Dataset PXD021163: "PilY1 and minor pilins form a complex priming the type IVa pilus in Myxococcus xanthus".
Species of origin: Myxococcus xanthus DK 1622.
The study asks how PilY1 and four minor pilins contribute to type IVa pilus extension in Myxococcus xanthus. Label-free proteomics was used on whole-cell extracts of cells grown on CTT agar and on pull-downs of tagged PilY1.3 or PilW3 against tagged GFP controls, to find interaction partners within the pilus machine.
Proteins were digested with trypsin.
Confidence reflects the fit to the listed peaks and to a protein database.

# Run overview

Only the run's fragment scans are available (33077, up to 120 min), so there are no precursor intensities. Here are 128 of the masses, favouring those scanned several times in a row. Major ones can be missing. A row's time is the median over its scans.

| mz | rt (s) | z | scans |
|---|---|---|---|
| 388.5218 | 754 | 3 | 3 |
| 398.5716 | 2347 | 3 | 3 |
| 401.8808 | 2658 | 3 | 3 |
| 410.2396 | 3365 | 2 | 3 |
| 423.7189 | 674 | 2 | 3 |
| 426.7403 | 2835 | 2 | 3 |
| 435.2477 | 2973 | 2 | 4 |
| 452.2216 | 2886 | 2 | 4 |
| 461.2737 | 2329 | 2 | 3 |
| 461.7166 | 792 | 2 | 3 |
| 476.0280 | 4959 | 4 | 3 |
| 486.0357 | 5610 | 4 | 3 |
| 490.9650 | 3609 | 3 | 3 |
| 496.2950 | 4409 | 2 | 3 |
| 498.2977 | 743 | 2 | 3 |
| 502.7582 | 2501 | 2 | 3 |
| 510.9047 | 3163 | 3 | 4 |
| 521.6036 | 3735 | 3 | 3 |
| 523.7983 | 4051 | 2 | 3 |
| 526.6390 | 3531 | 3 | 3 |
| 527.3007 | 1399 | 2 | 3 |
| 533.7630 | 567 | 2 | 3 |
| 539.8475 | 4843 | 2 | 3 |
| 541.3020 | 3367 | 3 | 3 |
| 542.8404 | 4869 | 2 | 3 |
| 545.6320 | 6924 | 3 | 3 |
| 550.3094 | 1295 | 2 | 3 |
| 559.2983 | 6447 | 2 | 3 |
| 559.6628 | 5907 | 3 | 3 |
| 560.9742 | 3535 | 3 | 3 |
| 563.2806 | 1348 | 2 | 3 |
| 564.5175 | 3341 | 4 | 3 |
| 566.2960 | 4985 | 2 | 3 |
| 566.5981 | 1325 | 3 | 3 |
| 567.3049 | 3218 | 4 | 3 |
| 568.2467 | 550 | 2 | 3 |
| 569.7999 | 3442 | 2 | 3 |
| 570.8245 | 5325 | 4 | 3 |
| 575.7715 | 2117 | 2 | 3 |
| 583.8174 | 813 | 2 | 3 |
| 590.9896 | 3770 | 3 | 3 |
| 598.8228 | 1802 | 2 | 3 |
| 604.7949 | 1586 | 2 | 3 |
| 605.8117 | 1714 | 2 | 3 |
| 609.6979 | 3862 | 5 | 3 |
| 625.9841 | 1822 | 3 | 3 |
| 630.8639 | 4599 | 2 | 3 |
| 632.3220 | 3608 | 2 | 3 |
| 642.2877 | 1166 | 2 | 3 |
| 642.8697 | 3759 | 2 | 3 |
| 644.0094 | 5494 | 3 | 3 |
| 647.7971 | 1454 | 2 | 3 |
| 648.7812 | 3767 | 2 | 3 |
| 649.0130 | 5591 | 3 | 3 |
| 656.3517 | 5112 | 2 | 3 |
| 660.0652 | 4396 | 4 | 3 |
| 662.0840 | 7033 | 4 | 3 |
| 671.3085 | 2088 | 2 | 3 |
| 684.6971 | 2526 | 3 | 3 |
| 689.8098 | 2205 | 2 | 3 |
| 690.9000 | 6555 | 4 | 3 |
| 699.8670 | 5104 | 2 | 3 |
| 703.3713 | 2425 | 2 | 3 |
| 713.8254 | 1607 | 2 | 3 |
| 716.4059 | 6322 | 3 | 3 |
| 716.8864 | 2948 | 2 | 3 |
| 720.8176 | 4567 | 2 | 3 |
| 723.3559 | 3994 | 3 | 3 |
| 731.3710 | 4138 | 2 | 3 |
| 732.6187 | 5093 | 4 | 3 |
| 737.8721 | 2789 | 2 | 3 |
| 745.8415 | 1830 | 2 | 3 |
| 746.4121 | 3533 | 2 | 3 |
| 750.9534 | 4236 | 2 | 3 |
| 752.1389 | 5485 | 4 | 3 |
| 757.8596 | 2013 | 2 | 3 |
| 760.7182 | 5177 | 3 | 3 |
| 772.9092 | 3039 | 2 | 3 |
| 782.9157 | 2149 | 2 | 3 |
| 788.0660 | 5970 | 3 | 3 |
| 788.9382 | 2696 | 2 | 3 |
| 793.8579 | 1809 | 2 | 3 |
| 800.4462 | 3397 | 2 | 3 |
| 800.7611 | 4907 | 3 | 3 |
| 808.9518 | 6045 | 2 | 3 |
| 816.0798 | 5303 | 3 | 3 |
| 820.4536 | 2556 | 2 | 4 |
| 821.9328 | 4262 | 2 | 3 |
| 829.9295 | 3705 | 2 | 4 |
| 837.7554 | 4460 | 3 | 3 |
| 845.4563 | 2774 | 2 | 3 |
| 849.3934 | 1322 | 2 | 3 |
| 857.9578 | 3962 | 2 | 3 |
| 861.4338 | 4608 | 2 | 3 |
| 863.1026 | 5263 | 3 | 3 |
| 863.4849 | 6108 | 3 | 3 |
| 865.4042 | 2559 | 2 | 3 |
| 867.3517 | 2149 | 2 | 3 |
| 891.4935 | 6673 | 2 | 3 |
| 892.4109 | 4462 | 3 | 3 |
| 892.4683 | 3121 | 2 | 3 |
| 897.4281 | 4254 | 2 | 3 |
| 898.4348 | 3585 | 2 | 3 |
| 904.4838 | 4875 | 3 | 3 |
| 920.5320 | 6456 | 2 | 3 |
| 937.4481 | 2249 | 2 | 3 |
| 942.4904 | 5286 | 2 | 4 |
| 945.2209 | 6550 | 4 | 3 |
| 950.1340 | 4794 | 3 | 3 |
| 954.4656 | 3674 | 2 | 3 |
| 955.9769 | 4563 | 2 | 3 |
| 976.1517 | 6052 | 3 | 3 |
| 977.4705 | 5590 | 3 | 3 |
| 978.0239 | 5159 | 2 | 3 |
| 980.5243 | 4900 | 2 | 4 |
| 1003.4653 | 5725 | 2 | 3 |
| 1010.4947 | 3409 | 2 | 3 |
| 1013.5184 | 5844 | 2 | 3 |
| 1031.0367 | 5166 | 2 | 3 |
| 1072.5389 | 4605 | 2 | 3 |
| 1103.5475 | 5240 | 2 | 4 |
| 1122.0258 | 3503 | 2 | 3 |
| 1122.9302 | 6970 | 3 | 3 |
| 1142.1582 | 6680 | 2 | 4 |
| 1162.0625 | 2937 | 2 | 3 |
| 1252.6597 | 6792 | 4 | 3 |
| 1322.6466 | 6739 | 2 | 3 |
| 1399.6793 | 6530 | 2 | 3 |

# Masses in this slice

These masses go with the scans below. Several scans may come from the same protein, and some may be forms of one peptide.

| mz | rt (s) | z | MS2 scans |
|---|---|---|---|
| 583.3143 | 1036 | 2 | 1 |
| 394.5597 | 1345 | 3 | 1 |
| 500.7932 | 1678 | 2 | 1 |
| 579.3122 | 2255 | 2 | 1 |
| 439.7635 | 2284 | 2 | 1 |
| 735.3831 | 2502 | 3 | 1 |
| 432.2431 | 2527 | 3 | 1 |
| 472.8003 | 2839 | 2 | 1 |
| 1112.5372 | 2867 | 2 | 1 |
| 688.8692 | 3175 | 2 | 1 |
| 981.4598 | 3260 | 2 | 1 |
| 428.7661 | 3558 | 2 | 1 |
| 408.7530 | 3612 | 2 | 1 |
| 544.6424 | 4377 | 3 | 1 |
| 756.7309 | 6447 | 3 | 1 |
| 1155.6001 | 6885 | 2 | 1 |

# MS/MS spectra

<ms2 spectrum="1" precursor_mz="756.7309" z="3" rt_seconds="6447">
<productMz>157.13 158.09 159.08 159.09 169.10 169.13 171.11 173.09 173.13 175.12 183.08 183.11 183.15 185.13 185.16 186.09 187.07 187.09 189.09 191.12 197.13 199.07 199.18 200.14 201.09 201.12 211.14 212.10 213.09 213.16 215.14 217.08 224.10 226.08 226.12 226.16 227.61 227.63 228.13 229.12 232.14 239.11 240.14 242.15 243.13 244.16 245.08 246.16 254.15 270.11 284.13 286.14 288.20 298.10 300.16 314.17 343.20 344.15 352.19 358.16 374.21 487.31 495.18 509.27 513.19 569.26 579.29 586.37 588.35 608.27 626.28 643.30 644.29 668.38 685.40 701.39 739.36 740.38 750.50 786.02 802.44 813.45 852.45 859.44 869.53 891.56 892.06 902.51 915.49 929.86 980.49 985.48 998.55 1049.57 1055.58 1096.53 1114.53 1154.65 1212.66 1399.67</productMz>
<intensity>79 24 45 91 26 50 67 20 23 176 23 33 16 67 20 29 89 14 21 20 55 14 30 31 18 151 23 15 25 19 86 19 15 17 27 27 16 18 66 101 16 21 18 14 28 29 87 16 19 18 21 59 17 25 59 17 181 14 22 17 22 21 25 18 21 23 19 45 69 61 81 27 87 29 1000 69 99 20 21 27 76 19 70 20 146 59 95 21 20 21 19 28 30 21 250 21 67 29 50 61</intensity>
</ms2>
Matches:
#1 EADGGTLLLDEVGELAPTLQAR [99%]
Identified fragments: {"y6": 685.40, "y10": 1055.58, "y6^2": 343.20, "y1": 175.12, "LD-CO internal": 201.12, "y8": 869.53, "LD internal": 229.12, "b8-H2O": 739.36, "AD internal": 187.07, "b7": 644.29, "DE internal": 245.08, "TL internal": 215.14, "b7-H2O": 626.28, "LA-CO internal": 157.13, "b9-H2O": 852.45, "y5": 588.35, "b11": 1114.53, "LA internal": 185.13, "b14": 1399.67, "EVG internal": 286.14, "GEL internal": 300.16, "TL-H2O internal": 197.13, "GT internal": 159.08, "y9": 998.55, "y6-NH3": 668.38, "y11": 1154.65, "EL internal": 243.13, "b10": 985.48, "AP internal": 169.10, "b3-H2O": 298.10, "y1-NH3": 158.09, "b2-H2O": 183.08, "y3": 374.21, "b6-H2O": 513.19, "y4": 487.31, "b11-H2O": 1096.53, "a2": 173.09, "DE-CO internal": 217.08, "b2": 201.09, "ELA internal": 314.17, "y2": 246.16, "DEV internal": 344.15, "LQ internal": 242.15}

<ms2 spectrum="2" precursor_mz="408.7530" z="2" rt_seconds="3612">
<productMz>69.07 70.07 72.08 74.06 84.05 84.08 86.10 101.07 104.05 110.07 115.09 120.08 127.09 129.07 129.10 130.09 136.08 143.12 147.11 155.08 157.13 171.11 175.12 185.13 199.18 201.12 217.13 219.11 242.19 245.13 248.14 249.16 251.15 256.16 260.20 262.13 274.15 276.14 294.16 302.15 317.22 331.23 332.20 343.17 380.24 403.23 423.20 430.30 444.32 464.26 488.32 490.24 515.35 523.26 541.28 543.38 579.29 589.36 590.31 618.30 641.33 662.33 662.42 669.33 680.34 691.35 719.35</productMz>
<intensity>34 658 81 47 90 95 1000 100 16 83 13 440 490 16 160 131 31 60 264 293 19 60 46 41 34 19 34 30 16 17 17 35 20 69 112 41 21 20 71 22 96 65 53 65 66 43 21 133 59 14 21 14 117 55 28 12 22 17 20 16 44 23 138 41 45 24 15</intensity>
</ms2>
Matches:
#1 GPFALALK [99%]
Identified fragments: {"immonium L/I": 86.10, "immonium P": 70.07, "a2": 127.09, "immonium F": 120.08, "b2": 155.08, "y1": 147.11, "y1-H2O": 129.10, "y6": 662.42, "y1-NH3": 130.09, "y5": 515.35, "y2": 260.20, "immonium K-NH3": 84.08, "ALA internal": 256.16, "y7^2": 380.24, "y3": 331.23, "y4": 444.32, "FAL internal": 332.20, "FALA internal": 403.23, "AL internal": 185.13, "PF-CO internal": 217.13, "FA internal": 219.11, "b3": 302.15, "a3": 274.15, "AL-CO internal": 157.13, "PF internal": 245.13, "y2-H2O": 242.19}
Probably mixed in: GVHLGDTILGIK (3+), giving b3 294.16, y3 317.22, y4 430.30, b5 464.26, y5 543.38, b6 579.29, b7 680.34

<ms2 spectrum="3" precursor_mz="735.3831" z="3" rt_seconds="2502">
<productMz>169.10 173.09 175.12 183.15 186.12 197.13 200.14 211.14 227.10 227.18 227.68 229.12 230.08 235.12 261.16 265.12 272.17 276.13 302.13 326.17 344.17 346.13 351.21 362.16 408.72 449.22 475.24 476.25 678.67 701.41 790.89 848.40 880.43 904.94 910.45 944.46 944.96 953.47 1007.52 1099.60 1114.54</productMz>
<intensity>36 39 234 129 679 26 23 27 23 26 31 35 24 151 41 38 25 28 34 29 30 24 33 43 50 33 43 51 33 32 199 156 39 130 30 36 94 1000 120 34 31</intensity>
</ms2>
Matches:
#1 IGKPIDTTTFAENDREGLAR [90%]
Identified fragments: {"y17^2": 953.47, "GK internal": 186.12, "y1": 175.12, "y14^2": 790.89, "y15^2": 848.40, "y16^2": 904.94, "PI-CO internal": 183.15, "y17-NH3^2": 944.96, "y7^2": 408.72, "y17-H2O^2": 944.46, "ID internal": 229.12, "y6^2": 351.21, "y6": 701.41, "PID internal": 326.17, "PI internal": 211.14, "ND internal": 230.08}

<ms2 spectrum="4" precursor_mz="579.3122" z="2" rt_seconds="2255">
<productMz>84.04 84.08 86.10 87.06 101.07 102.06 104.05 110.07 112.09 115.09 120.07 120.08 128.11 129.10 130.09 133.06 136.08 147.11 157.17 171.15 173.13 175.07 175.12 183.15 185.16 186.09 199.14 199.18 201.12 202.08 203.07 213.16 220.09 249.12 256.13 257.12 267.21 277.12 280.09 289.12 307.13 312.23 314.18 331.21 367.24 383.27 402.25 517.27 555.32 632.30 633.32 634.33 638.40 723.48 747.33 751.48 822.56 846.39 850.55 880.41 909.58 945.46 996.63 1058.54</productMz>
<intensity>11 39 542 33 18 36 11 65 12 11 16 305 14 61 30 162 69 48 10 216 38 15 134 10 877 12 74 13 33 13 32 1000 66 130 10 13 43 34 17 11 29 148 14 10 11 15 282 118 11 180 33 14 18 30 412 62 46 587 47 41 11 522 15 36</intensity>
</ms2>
Matches:
#1 VLVVDDDAGVR [99%]
Identified fragments: {"b2": 213.16, "a2": 185.16, "y8": 846.39, "immonium L/I": 86.10, "y9": 945.46, "y7": 747.33, "y4": 402.25, "VV-CO internal": 171.15, "y6": 632.30, "b3": 312.23, "y1": 175.12, "y5": 517.27, "VV internal": 199.14, "y10": 1058.54, "y3-NH3": 314.18, "immonium R-NH3": 112.09, "y3": 331.21}

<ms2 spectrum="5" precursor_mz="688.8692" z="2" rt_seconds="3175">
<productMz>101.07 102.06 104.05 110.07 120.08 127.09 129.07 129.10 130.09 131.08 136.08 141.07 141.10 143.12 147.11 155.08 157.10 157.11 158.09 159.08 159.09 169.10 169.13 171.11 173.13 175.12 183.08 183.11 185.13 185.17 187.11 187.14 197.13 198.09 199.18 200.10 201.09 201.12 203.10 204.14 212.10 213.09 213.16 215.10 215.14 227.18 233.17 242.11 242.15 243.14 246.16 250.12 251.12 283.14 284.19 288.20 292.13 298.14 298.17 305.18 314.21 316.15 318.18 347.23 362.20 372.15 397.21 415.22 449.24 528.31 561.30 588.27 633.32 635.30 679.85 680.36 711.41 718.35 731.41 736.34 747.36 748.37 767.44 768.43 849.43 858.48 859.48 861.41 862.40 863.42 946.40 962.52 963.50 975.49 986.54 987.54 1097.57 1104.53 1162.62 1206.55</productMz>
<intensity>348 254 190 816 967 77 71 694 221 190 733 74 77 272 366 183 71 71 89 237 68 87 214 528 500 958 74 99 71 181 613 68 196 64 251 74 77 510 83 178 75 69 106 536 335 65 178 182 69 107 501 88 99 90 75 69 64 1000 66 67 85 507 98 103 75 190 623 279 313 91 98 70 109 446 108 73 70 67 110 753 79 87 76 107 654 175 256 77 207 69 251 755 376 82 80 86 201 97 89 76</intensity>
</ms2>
Matches:
#1 DVTVLITGESGTGK [99%]
Identified fragments: {"b3-H2O": 298.14, "y10": 962.52, "y8": 736.34, "y1-H2O": 129.10, "y9": 849.43, "b4-H2O": 397.21, "a2": 187.11, "b2": 215.10, "b3": 316.15, "y7": 635.30, "y1": 147.11, "y5": 449.24, "b4": 415.22, "immonium E": 102.06, "y1-NH3": 130.09, "y2": 204.14, "prec-H2O^2": 679.85, "b5": 528.31, "y12": 1162.62, "TVL internal": 314.21, "y4": 362.20, "prec-NH3^2": 680.36, "y3": 305.18, "y8-H2O": 718.35}

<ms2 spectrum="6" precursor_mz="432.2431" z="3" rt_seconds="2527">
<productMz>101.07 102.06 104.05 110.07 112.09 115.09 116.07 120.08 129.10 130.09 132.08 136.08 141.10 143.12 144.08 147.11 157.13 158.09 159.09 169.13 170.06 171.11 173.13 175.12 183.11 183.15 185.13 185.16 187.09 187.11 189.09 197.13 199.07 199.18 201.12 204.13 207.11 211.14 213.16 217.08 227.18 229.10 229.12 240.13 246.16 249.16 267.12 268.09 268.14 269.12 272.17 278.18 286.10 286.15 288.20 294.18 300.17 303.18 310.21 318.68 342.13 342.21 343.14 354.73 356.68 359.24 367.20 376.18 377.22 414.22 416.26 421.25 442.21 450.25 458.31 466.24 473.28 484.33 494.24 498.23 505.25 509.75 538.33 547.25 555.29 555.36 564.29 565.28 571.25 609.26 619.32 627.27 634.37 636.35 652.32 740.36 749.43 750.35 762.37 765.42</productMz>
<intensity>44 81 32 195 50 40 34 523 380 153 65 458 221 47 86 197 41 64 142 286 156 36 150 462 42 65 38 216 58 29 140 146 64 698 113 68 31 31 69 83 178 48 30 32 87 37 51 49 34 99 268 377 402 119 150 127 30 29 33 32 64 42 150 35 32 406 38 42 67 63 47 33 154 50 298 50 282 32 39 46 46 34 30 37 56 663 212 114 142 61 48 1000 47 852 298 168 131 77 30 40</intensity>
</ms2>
Matches:
#1 ERPEDIPVLAR [99%]
Identified fragments: {"b5": 627.27, "y5": 555.36, "y1": 175.12, "y3": 359.24, "y5^2": 278.18, "y4": 458.31, "b6": 740.36, "b2": 286.15, "b2-NH3": 269.12, "y2": 246.16, "a1": 102.06, "PED internal": 342.13, "y1-NH3": 158.09, "b5-H2O": 609.26, "immonium R-NH3": 112.09, "RPED internal": 498.23, "y3-NH3": 342.21, "b4-H2O": 494.24, "b2-H2O": 268.14, "IPV internal": 310.21, "y5-NH3": 538.33}
Probably mixed in: LLYGLQR (2+), giving b2 227.18, y2 303.18, y3 416.26, y4 473.28, y5 636.35, y6 749.43

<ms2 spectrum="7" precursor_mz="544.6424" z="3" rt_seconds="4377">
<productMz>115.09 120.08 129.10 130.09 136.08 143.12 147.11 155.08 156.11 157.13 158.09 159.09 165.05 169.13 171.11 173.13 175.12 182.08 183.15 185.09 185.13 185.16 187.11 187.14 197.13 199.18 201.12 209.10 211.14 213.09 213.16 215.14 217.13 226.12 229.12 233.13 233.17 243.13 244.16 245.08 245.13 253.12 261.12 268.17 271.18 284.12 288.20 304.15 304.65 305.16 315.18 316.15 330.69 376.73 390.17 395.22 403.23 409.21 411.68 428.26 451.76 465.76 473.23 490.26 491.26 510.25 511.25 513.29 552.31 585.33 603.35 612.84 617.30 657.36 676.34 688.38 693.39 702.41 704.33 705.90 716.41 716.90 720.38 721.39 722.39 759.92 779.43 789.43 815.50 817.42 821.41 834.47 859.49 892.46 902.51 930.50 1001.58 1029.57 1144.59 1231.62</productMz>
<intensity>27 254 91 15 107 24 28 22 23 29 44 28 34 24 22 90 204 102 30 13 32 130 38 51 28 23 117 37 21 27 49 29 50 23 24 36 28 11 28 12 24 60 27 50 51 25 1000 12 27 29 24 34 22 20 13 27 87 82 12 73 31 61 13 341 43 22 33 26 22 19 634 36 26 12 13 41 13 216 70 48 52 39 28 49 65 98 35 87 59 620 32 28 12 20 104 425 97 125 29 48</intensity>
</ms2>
Matches:
#1 LSARPYELVISDLR [99%]
Identified fragments: {"y2": 288.20, "y5": 603.35, "b7": 817.42, "b8": 930.50, "y4": 490.26, "y6": 702.41, "y1": 175.12, "LV-CO internal": 185.16, "b9": 1029.57, "b2": 201.12, "immonium Y": 136.08, "a8": 902.51, "y13^2": 759.92, "a9": 1001.58, "a2": 173.13, "y3": 403.23, "a7": 789.43, "b7^2": 409.21, "b4": 428.26, "b8^2": 465.76, "y7": 815.50, "y12^2": 716.41, "y2-NH3": 271.18, "LV internal": 213.16, "y1-NH3": 158.09, "b6": 688.38, "PY-CO internal": 233.13, "ISD internal": 316.15, "EL-CO internal": 215.14, "a3": 244.16, "PY internal": 261.12, "SAR internal": 315.18, "DL internal": 229.12, "y5-H2O": 585.33, "PYE internal": 390.17, "y4-NH3": 473.23, "EL internal": 243.13}

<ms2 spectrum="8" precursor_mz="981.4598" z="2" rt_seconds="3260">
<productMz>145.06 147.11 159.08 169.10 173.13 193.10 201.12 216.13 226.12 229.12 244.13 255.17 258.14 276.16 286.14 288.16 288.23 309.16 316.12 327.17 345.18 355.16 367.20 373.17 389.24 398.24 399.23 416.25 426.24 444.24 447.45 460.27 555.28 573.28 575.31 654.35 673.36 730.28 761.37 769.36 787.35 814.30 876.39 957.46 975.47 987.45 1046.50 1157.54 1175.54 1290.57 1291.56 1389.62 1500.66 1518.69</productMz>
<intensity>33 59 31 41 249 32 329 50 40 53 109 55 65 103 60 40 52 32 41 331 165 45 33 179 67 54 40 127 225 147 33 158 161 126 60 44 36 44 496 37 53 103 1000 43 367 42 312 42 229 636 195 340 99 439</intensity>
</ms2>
Matches:
#1 SLSGVEVDEAVDGEDALEK [99%]
Identified fragments: {"y8": 876.39, "y12": 1290.57, "y7": 761.37, "y14": 1518.69, "y9": 975.47, "y13": 1389.62, "b4-H2O": 327.17, "b2": 201.12, "y10": 1046.50, "a2": 173.13, "y11": 1175.54, "b5-H2O": 426.24, "SGVE internal": 373.17, "b4": 345.18, "b6-H2O": 555.28, "y4": 460.27, "b5": 444.24, "a5": 416.25, "b6": 573.28, "SGV internal": 244.13, "y2": 276.16, "y14-H2O": 1500.66, "y3": 389.24, "y2-H2O": 258.14, "y5": 575.31, "GVE internal": 286.14, "y1": 147.11, "VE internal": 229.12, "b7-H2O": 654.35, "y9-H2O": 957.46, "b10": 987.45, "y11-H2O": 1157.54, "DEA internal": 316.12, "b3": 288.16, "SGV-H2O internal": 226.12, "SG internal": 145.06}

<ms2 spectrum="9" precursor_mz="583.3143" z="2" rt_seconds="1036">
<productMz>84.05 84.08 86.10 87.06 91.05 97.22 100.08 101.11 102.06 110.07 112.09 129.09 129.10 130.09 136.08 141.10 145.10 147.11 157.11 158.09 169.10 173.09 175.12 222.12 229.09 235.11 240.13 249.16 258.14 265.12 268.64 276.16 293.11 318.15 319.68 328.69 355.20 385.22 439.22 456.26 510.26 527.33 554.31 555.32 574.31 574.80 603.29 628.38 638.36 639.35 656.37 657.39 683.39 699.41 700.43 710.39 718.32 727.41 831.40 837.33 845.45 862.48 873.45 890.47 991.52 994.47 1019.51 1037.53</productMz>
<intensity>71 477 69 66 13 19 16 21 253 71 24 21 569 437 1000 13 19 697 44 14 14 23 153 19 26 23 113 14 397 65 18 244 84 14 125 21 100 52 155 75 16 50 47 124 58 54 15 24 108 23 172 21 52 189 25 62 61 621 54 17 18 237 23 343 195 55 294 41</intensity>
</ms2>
Matches:
#1 RVEAVTAYEK [99%]
Identified fragments: {"immonium Y": 136.08, "y1": 147.11, "b7": 727.41, "y1-H2O": 129.10, "immonium K-NH3": 84.08, "y1-NH3": 130.09, "y2-H2O": 258.14, "b8": 890.47, "b9": 1019.51, "immonium E": 102.06, "y2": 276.16, "a8": 862.48, "y9-H2O": 991.52, "a7": 699.41, "b6": 656.37, "y3": 439.22, "b6-H2O^2": 319.68, "b5": 555.32, "b6-H2O": 638.36, "b7-H2O^2": 355.20, "YE internal": 293.11, "b4": 456.26, "immonium E-H2O": 84.05, "YE-CO internal": 265.12, "b7-NH3": 710.39, "prec-H2O^2": 574.31, "prec-NH3^2": 574.80, "b3": 385.22, "a5": 527.33, "a6": 628.38, "immonium R-NH3": 112.09, "b8-NH3": 873.45, "AY internal": 235.11, "b6-NH3": 639.35, "TA internal": 173.09, "b6^2": 328.69, "immonium K": 101.11, "TA-CO internal": 145.10, "y4": 510.26}

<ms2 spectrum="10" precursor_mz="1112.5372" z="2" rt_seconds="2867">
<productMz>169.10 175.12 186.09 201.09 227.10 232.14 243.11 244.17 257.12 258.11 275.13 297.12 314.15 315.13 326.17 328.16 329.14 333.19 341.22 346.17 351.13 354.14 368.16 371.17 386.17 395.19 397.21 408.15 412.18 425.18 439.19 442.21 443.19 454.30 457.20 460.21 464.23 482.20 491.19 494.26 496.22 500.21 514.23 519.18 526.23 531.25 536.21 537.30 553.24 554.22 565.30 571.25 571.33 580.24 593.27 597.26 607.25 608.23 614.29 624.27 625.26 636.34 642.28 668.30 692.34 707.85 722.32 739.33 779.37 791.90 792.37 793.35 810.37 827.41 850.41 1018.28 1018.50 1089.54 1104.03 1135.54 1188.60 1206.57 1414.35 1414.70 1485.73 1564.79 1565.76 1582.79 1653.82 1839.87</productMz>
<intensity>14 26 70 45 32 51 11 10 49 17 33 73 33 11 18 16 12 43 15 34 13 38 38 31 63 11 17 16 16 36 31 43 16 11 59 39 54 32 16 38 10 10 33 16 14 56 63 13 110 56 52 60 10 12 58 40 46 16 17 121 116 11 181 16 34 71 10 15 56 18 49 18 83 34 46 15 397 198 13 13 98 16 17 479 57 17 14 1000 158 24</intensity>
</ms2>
Matches:
#1 AEGQGQAPAPEVAPAASVEMTGR [99%]
Identified fragments: {"y16": 1582.79, "y14": 1414.70, "y10": 1018.50, "y11": 1089.54, "b7": 642.28, "y17": 1653.82, "b7-H2O": 624.27, "b7-NH3": 625.26, "b6-H2O": 553.24, "y12": 1188.60, "b9": 810.37, "EGQ-H2O internal": 297.12, "y14^2": 707.85, "GQ internal": 186.09, "b4": 386.17, "b6": 571.25, "y5": 593.27, "y15": 1485.73, "y7": 779.37, "b6-NH3": 554.22, "y4": 464.23, "PAPEVA internal": 565.30, "y2": 232.14, "GQA internal": 257.12, "b9-H2O": 792.37, "y8": 850.41, "b2": 201.09, "y3": 333.19, "PAPEV internal": 494.26, "b4-H2O": 368.16, "b5-H2O": 425.18, "y17^2": 827.41, "y6": 692.34, "QGQ internal": 314.15, "PE internal": 227.10, "GQGQ internal": 371.17, "y1": 175.12, "b9-NH3": 793.35, "PEV internal": 326.17, "y16^2": 791.90, "b3": 258.11, "a7": 614.29, "APEV internal": 397.21, "y16-H2O": 1564.79, "b13": 1206.57, "b5": 443.19, "b8": 739.33, "y16-NH3": 1565.76, "AP internal": 169.10, "prec-NH3^2": 1104.03, "b12": 1135.54, "GQG internal": 243.11, "EGQ internal": 315.13, "PAPE internal": 395.19}

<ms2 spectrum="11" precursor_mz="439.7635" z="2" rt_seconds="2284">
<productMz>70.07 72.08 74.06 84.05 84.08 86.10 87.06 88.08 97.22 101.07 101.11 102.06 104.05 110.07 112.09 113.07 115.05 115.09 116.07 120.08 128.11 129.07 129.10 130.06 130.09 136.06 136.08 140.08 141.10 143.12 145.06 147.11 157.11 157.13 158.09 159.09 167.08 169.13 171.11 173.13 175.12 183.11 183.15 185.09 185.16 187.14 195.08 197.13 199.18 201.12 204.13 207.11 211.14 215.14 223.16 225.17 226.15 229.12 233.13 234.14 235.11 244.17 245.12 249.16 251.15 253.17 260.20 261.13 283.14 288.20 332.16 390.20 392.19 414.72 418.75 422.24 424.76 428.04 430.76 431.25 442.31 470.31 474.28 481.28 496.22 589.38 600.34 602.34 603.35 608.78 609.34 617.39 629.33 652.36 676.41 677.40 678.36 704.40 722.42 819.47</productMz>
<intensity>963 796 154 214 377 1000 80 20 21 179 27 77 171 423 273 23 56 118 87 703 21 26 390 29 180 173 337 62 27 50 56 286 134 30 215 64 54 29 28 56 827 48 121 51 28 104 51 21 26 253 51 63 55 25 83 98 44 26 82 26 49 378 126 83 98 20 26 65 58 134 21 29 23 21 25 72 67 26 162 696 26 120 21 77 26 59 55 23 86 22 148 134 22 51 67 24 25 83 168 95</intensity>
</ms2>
Matches:
#1 RLSLFSR [99%]
Identified fragments: {"immonium L/I": 86.10, "y1": 175.12, "immonium F": 120.08, "prec-NH3^2": 431.25, "immonium R-NH3": 112.09, "y1-NH3": 158.09, "y6": 722.42, "prec-H2O^2": 430.76, "y5": 609.34, "y1-H2O": 157.11, "b5": 617.39, "y2-NH3": 245.12, "b4": 470.31, "b6": 704.40, "a5": 589.38, "b5-NH3": 600.34, "a4": 442.31, "y3-NH3": 392.19, "b2-NH3": 253.17}

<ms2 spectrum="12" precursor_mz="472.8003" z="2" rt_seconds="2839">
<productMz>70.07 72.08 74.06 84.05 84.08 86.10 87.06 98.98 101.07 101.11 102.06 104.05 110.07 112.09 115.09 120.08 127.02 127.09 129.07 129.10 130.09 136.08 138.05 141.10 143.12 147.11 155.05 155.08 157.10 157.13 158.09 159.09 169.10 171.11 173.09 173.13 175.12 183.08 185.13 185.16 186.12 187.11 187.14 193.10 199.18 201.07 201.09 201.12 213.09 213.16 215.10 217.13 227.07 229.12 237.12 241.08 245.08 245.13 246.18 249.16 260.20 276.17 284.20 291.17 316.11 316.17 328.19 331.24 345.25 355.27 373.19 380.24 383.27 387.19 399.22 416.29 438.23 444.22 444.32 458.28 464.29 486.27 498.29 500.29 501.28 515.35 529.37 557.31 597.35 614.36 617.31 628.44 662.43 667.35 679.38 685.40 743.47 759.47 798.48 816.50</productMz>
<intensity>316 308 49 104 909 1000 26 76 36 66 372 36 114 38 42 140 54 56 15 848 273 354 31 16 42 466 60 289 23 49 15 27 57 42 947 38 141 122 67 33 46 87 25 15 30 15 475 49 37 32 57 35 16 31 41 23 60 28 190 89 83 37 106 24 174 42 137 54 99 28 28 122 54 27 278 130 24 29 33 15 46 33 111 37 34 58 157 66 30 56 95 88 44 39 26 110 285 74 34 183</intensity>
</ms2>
Relative to scan 2, this peptide measures about 128.09 Da heavier. Recurring here: scan 2's y1, y2, y3, y4, y5, y6 and y7^2.
Matches:
#1 KGPFALALK [99%]
Identified fragments: {"immonium L/I": 86.10, "immonium K-NH3": 84.08, "y1-H2O": 129.10, "y1": 147.11, "immonium P": 70.07, "y1-NH3": 130.09, "y8": 816.50, "immonium F": 120.08, "y7^2": 380.24, "b7": 685.40, "y2": 260.20, "y7": 759.47, "a1": 101.11, "y5": 515.35, "b2-NH3": 169.10, "b6": 614.36, "y3": 331.24, "prec-NH3^2": 464.29, "b2": 186.12, "y6": 662.43, "PFA internal": 316.17, "PFALA internal": 500.29, "b5": 501.28, "b8": 798.48, "y4": 444.32, "GPFA internal": 373.19}
Probably mixed in: AEDVLAVVK (2+), giving b2 201.09, y2 246.18, b3 316.11, y3 345.25, y4 416.29, y5 529.37, y6 628.44, y7 743.47

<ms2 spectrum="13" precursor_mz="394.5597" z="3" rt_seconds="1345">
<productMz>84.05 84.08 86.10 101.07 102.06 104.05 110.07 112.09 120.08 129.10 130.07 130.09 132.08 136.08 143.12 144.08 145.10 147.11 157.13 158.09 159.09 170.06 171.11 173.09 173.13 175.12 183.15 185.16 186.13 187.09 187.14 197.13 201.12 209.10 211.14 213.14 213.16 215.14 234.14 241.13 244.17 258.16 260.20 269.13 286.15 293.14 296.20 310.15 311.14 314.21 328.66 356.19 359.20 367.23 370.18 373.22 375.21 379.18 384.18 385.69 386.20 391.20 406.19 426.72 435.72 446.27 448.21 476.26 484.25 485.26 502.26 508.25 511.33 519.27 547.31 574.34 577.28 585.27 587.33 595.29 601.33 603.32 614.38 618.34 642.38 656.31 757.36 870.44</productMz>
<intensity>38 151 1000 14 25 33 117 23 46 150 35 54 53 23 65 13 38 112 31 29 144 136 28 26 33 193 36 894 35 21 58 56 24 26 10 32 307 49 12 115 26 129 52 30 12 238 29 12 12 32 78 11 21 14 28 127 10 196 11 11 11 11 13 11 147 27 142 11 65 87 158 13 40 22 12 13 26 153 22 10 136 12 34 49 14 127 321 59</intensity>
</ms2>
Matches:
#1 VIVITAHGSER [99%]
Identified fragments: {"immonium L/I": 86.10, "a2": 185.16, "y7": 757.36, "b2": 213.16, "y5^2": 293.14, "y7^2": 379.18, "y1": 175.12, "y5": 585.27, "y8^2": 435.72, "y4": 448.21, "y6": 656.31, "immonium H": 110.07, "y9^2": 485.26, "y6^2": 328.66, "y8": 870.44, "IT-CO internal": 187.14, "IT-H2O internal": 197.13, "IT internal": 215.14, "immonium E-H2O": 84.05, "TA-CO internal": 145.10, "VIT internal": 314.21, "VIT-H2O internal": 296.20, "y1-NH3": 158.09, "y7-H2O^2": 370.18, "AH internal": 209.10, "TA internal": 173.09, "immonium E": 102.06, "immonium R-NH3": 112.09, "TAH internal": 310.15, "y8-H2O^2": 426.72, "y3": 391.20}

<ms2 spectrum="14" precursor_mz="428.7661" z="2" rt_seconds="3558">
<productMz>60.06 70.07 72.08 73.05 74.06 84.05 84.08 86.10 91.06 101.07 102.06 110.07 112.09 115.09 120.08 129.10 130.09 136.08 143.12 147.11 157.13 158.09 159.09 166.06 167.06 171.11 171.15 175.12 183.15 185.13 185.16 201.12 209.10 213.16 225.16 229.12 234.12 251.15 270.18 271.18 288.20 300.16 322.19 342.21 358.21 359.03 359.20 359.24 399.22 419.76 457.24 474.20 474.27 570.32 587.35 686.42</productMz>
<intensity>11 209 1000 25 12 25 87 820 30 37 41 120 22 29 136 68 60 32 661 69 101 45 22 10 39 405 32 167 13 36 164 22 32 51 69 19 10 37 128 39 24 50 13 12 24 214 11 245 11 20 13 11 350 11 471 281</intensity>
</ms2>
Matches:
#1 GLVLDALR [99%]
Identified fragments: {"immonium V": 72.08, "immonium L/I": 86.10, "a2": 143.12, "y5": 587.35, "b2": 171.11, "y4": 474.27, "y6": 686.42, "y3": 359.24, "y1": 175.12, "LV-CO internal": 185.16, "b3": 270.18, "AL-CO internal": 157.13, "LV internal": 213.16, "LDA internal": 300.16, "y1-NH3": 158.09, "y2-NH3": 271.18, "AL internal": 185.13, "y2": 288.20, "LD-CO internal": 201.12, "immonium R-NH3": 112.09, "prec-H2O^2": 419.76, "LD internal": 229.12, "y4-NH3": 457.24, "y3-NH3": 342.21, "y5-NH3": 570.32, "VLDA internal": 399.22}

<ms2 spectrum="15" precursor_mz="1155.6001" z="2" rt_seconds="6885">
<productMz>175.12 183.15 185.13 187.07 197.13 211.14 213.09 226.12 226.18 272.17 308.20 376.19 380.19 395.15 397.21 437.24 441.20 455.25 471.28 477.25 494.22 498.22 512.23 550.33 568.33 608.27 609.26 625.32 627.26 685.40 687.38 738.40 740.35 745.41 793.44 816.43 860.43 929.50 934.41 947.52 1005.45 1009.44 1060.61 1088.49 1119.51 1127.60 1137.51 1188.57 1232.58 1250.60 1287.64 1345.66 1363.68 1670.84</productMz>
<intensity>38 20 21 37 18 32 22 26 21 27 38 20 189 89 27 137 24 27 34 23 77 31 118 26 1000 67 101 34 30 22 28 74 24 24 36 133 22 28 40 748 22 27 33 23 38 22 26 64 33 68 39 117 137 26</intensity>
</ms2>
Matches:
#1 QPGEVDPDIADIIPGPQPPLEI [90%]
Identified fragments: {"y5": 568.33, "y9": 947.52, "PGPQ internal": 380.19, "b13": 1363.68, "PPLE internal": 437.24, "PDIAD internal": 512.23, "b13-H2O": 1345.66, "b6-NH3": 609.26, "b4-NH3": 395.15, "b5-NH3": 494.22, "b6-H2O": 608.27, "b9-NH3": 934.41, "PPL internal": 308.20, "GE internal": 187.07, "y7": 793.44, "y4": 471.28, "PDIADI internal": 625.32, "b12-H2O": 1232.58, "y10": 1060.61, "IP internal": 211.14, "PGEVD internal": 498.22, "y9-H2O": 929.50, "PDIA internal": 397.21, "b11": 1137.51, "b2": 226.12, "y5-H2O": 550.33, "EVDP internal": 441.20, "DP internal": 213.09, "b10-NH3": 1005.45, "IA internal": 185.13, "IP-CO internal": 183.15}

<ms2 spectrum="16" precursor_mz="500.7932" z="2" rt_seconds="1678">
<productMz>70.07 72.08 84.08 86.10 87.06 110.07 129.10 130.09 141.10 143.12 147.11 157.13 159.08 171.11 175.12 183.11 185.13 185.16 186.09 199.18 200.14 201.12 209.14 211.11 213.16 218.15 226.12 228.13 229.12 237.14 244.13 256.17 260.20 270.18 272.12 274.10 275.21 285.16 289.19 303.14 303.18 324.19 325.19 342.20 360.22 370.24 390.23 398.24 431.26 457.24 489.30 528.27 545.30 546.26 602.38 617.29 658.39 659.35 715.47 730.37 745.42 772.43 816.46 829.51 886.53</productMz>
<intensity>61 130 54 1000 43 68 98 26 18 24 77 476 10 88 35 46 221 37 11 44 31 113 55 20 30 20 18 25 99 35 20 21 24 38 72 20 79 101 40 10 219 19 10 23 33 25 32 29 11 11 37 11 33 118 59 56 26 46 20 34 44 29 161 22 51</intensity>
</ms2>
Matches:
#1 AIASLNAAAAK [99%]
Identified fragments: {"immonium L/I": 86.10, "a2": 157.13, "b2": 185.13, "y9": 816.46, "y2-NH3": 201.12, "y1-H2O": 129.10, "y1": 147.11, "immonium K-NH3": 84.08, "y8": 745.42, "immonium N": 87.06, "y3": 289.19, "y6": 545.30, "y4": 360.22, "y2-H2O": 200.14, "y7": 658.39, "y1-NH3": 130.09, "LN internal": 228.13, "b3": 256.17, "y2": 218.15, "NA internal": 186.09, "y5": 431.26, "b4-H2O": 325.19, "AS internal": 159.08}
Probably mixed in: IGNLLVDKK (2+), giving b2 171.11, y2 275.21, b3 285.16, y3 390.23, b4 398.24, y4 489.30, y5 602.38, y6 715.47, y7 829.51

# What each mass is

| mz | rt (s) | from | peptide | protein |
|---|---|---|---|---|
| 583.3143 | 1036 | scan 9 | RVEAVTAYEK | tatC |
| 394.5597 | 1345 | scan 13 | VIVITAHGSER | Sigma-54 dependent DNA-binding reponse regulator (Q1D5T0) |
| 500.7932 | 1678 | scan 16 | AIASLNAAAAK | 1-acyl-sn-glycerol-3-phosphate acyltransferase (Q1D744) |
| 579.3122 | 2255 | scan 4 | VLVVDDDAGVR | Sigma-54 dependent DNA-binding reponse regulator (Q1D5T0) |
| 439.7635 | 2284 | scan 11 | RLSLFSR | Sigma-54 dependent DNA-binding reponse regulator (Q1D5T0) |
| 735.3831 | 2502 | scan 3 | IGKPIDTTTFAENDREGLAR | 1-acyl-sn-glycerol-3-phosphate acyltransferase (Q1D744) |
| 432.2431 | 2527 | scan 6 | ERPEDIPVLAR | Sigma-54 dependent DNA-binding reponse regulator (Q1D5T0) |
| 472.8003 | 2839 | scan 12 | KGPFALALK | 1-acyl-sn-glycerol-3-phosphate acyltransferase (Q1D744) |
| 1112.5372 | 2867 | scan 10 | AEGQGQAPAPEVAPAASVEMTGR | tatC |
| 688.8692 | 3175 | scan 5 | DVTVLITGESGTGK | Sigma-54 dependent DNA-binding reponse regulator (Q1D5T0) |
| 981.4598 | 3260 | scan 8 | SLSGVEVDEAVDGEDALEK | Sigma-54 dependent DNA-binding reponse regulator (Q1D5T0) |
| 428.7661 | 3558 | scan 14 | GLVLDALR | Sigma-54 dependent DNA-binding reponse regulator (Q1D5T0) |
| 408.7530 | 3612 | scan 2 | GPFALALK | 1-acyl-sn-glycerol-3-phosphate acyltransferase (Q1D744) |
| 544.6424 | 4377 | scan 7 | LSARPYELVISDLR | Sigma-54 dependent DNA-binding reponse regulator (Q1D5T0) |
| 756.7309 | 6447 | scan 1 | EADGGTLLLDEVGELAPTLQAR | Sigma-54 dependent DNA-binding reponse regulator (Q1D5T0) |
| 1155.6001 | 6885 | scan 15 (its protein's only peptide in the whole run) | QPGEVDPDIADIIPGPQPPLEI | Uncharacterized protein (Q1DBV3) (rests on one peptide) |

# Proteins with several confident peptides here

- Scans 1, 4, 5, 6, 7, 8, 11, 13 and 14: 9 peptides of Sigma-54 dependent DNA-binding reponse regulator (MXAN_3811, Q1D5T0). These scans cover residues 13-23, 32-64, 76-82, 86-96, 170-183, 239-260, 322-332 and 433-440 of its 477 residues.
- Scans 2, 3, 12 and 16: 4 peptides of 1-acyl-sn-glycerol-3-phosphate acyltransferase (MXAN_3330, Q1D744). These scans cover residues 125-135, 161-169 and 202-221 of its 264 residues.
- Scans 9 and 10: 2 peptides of Sec-independent protein translocase protein TatC (tatC, Q1CZY2). These scans cover residues 180-202 and 232-241 of its 401 residues.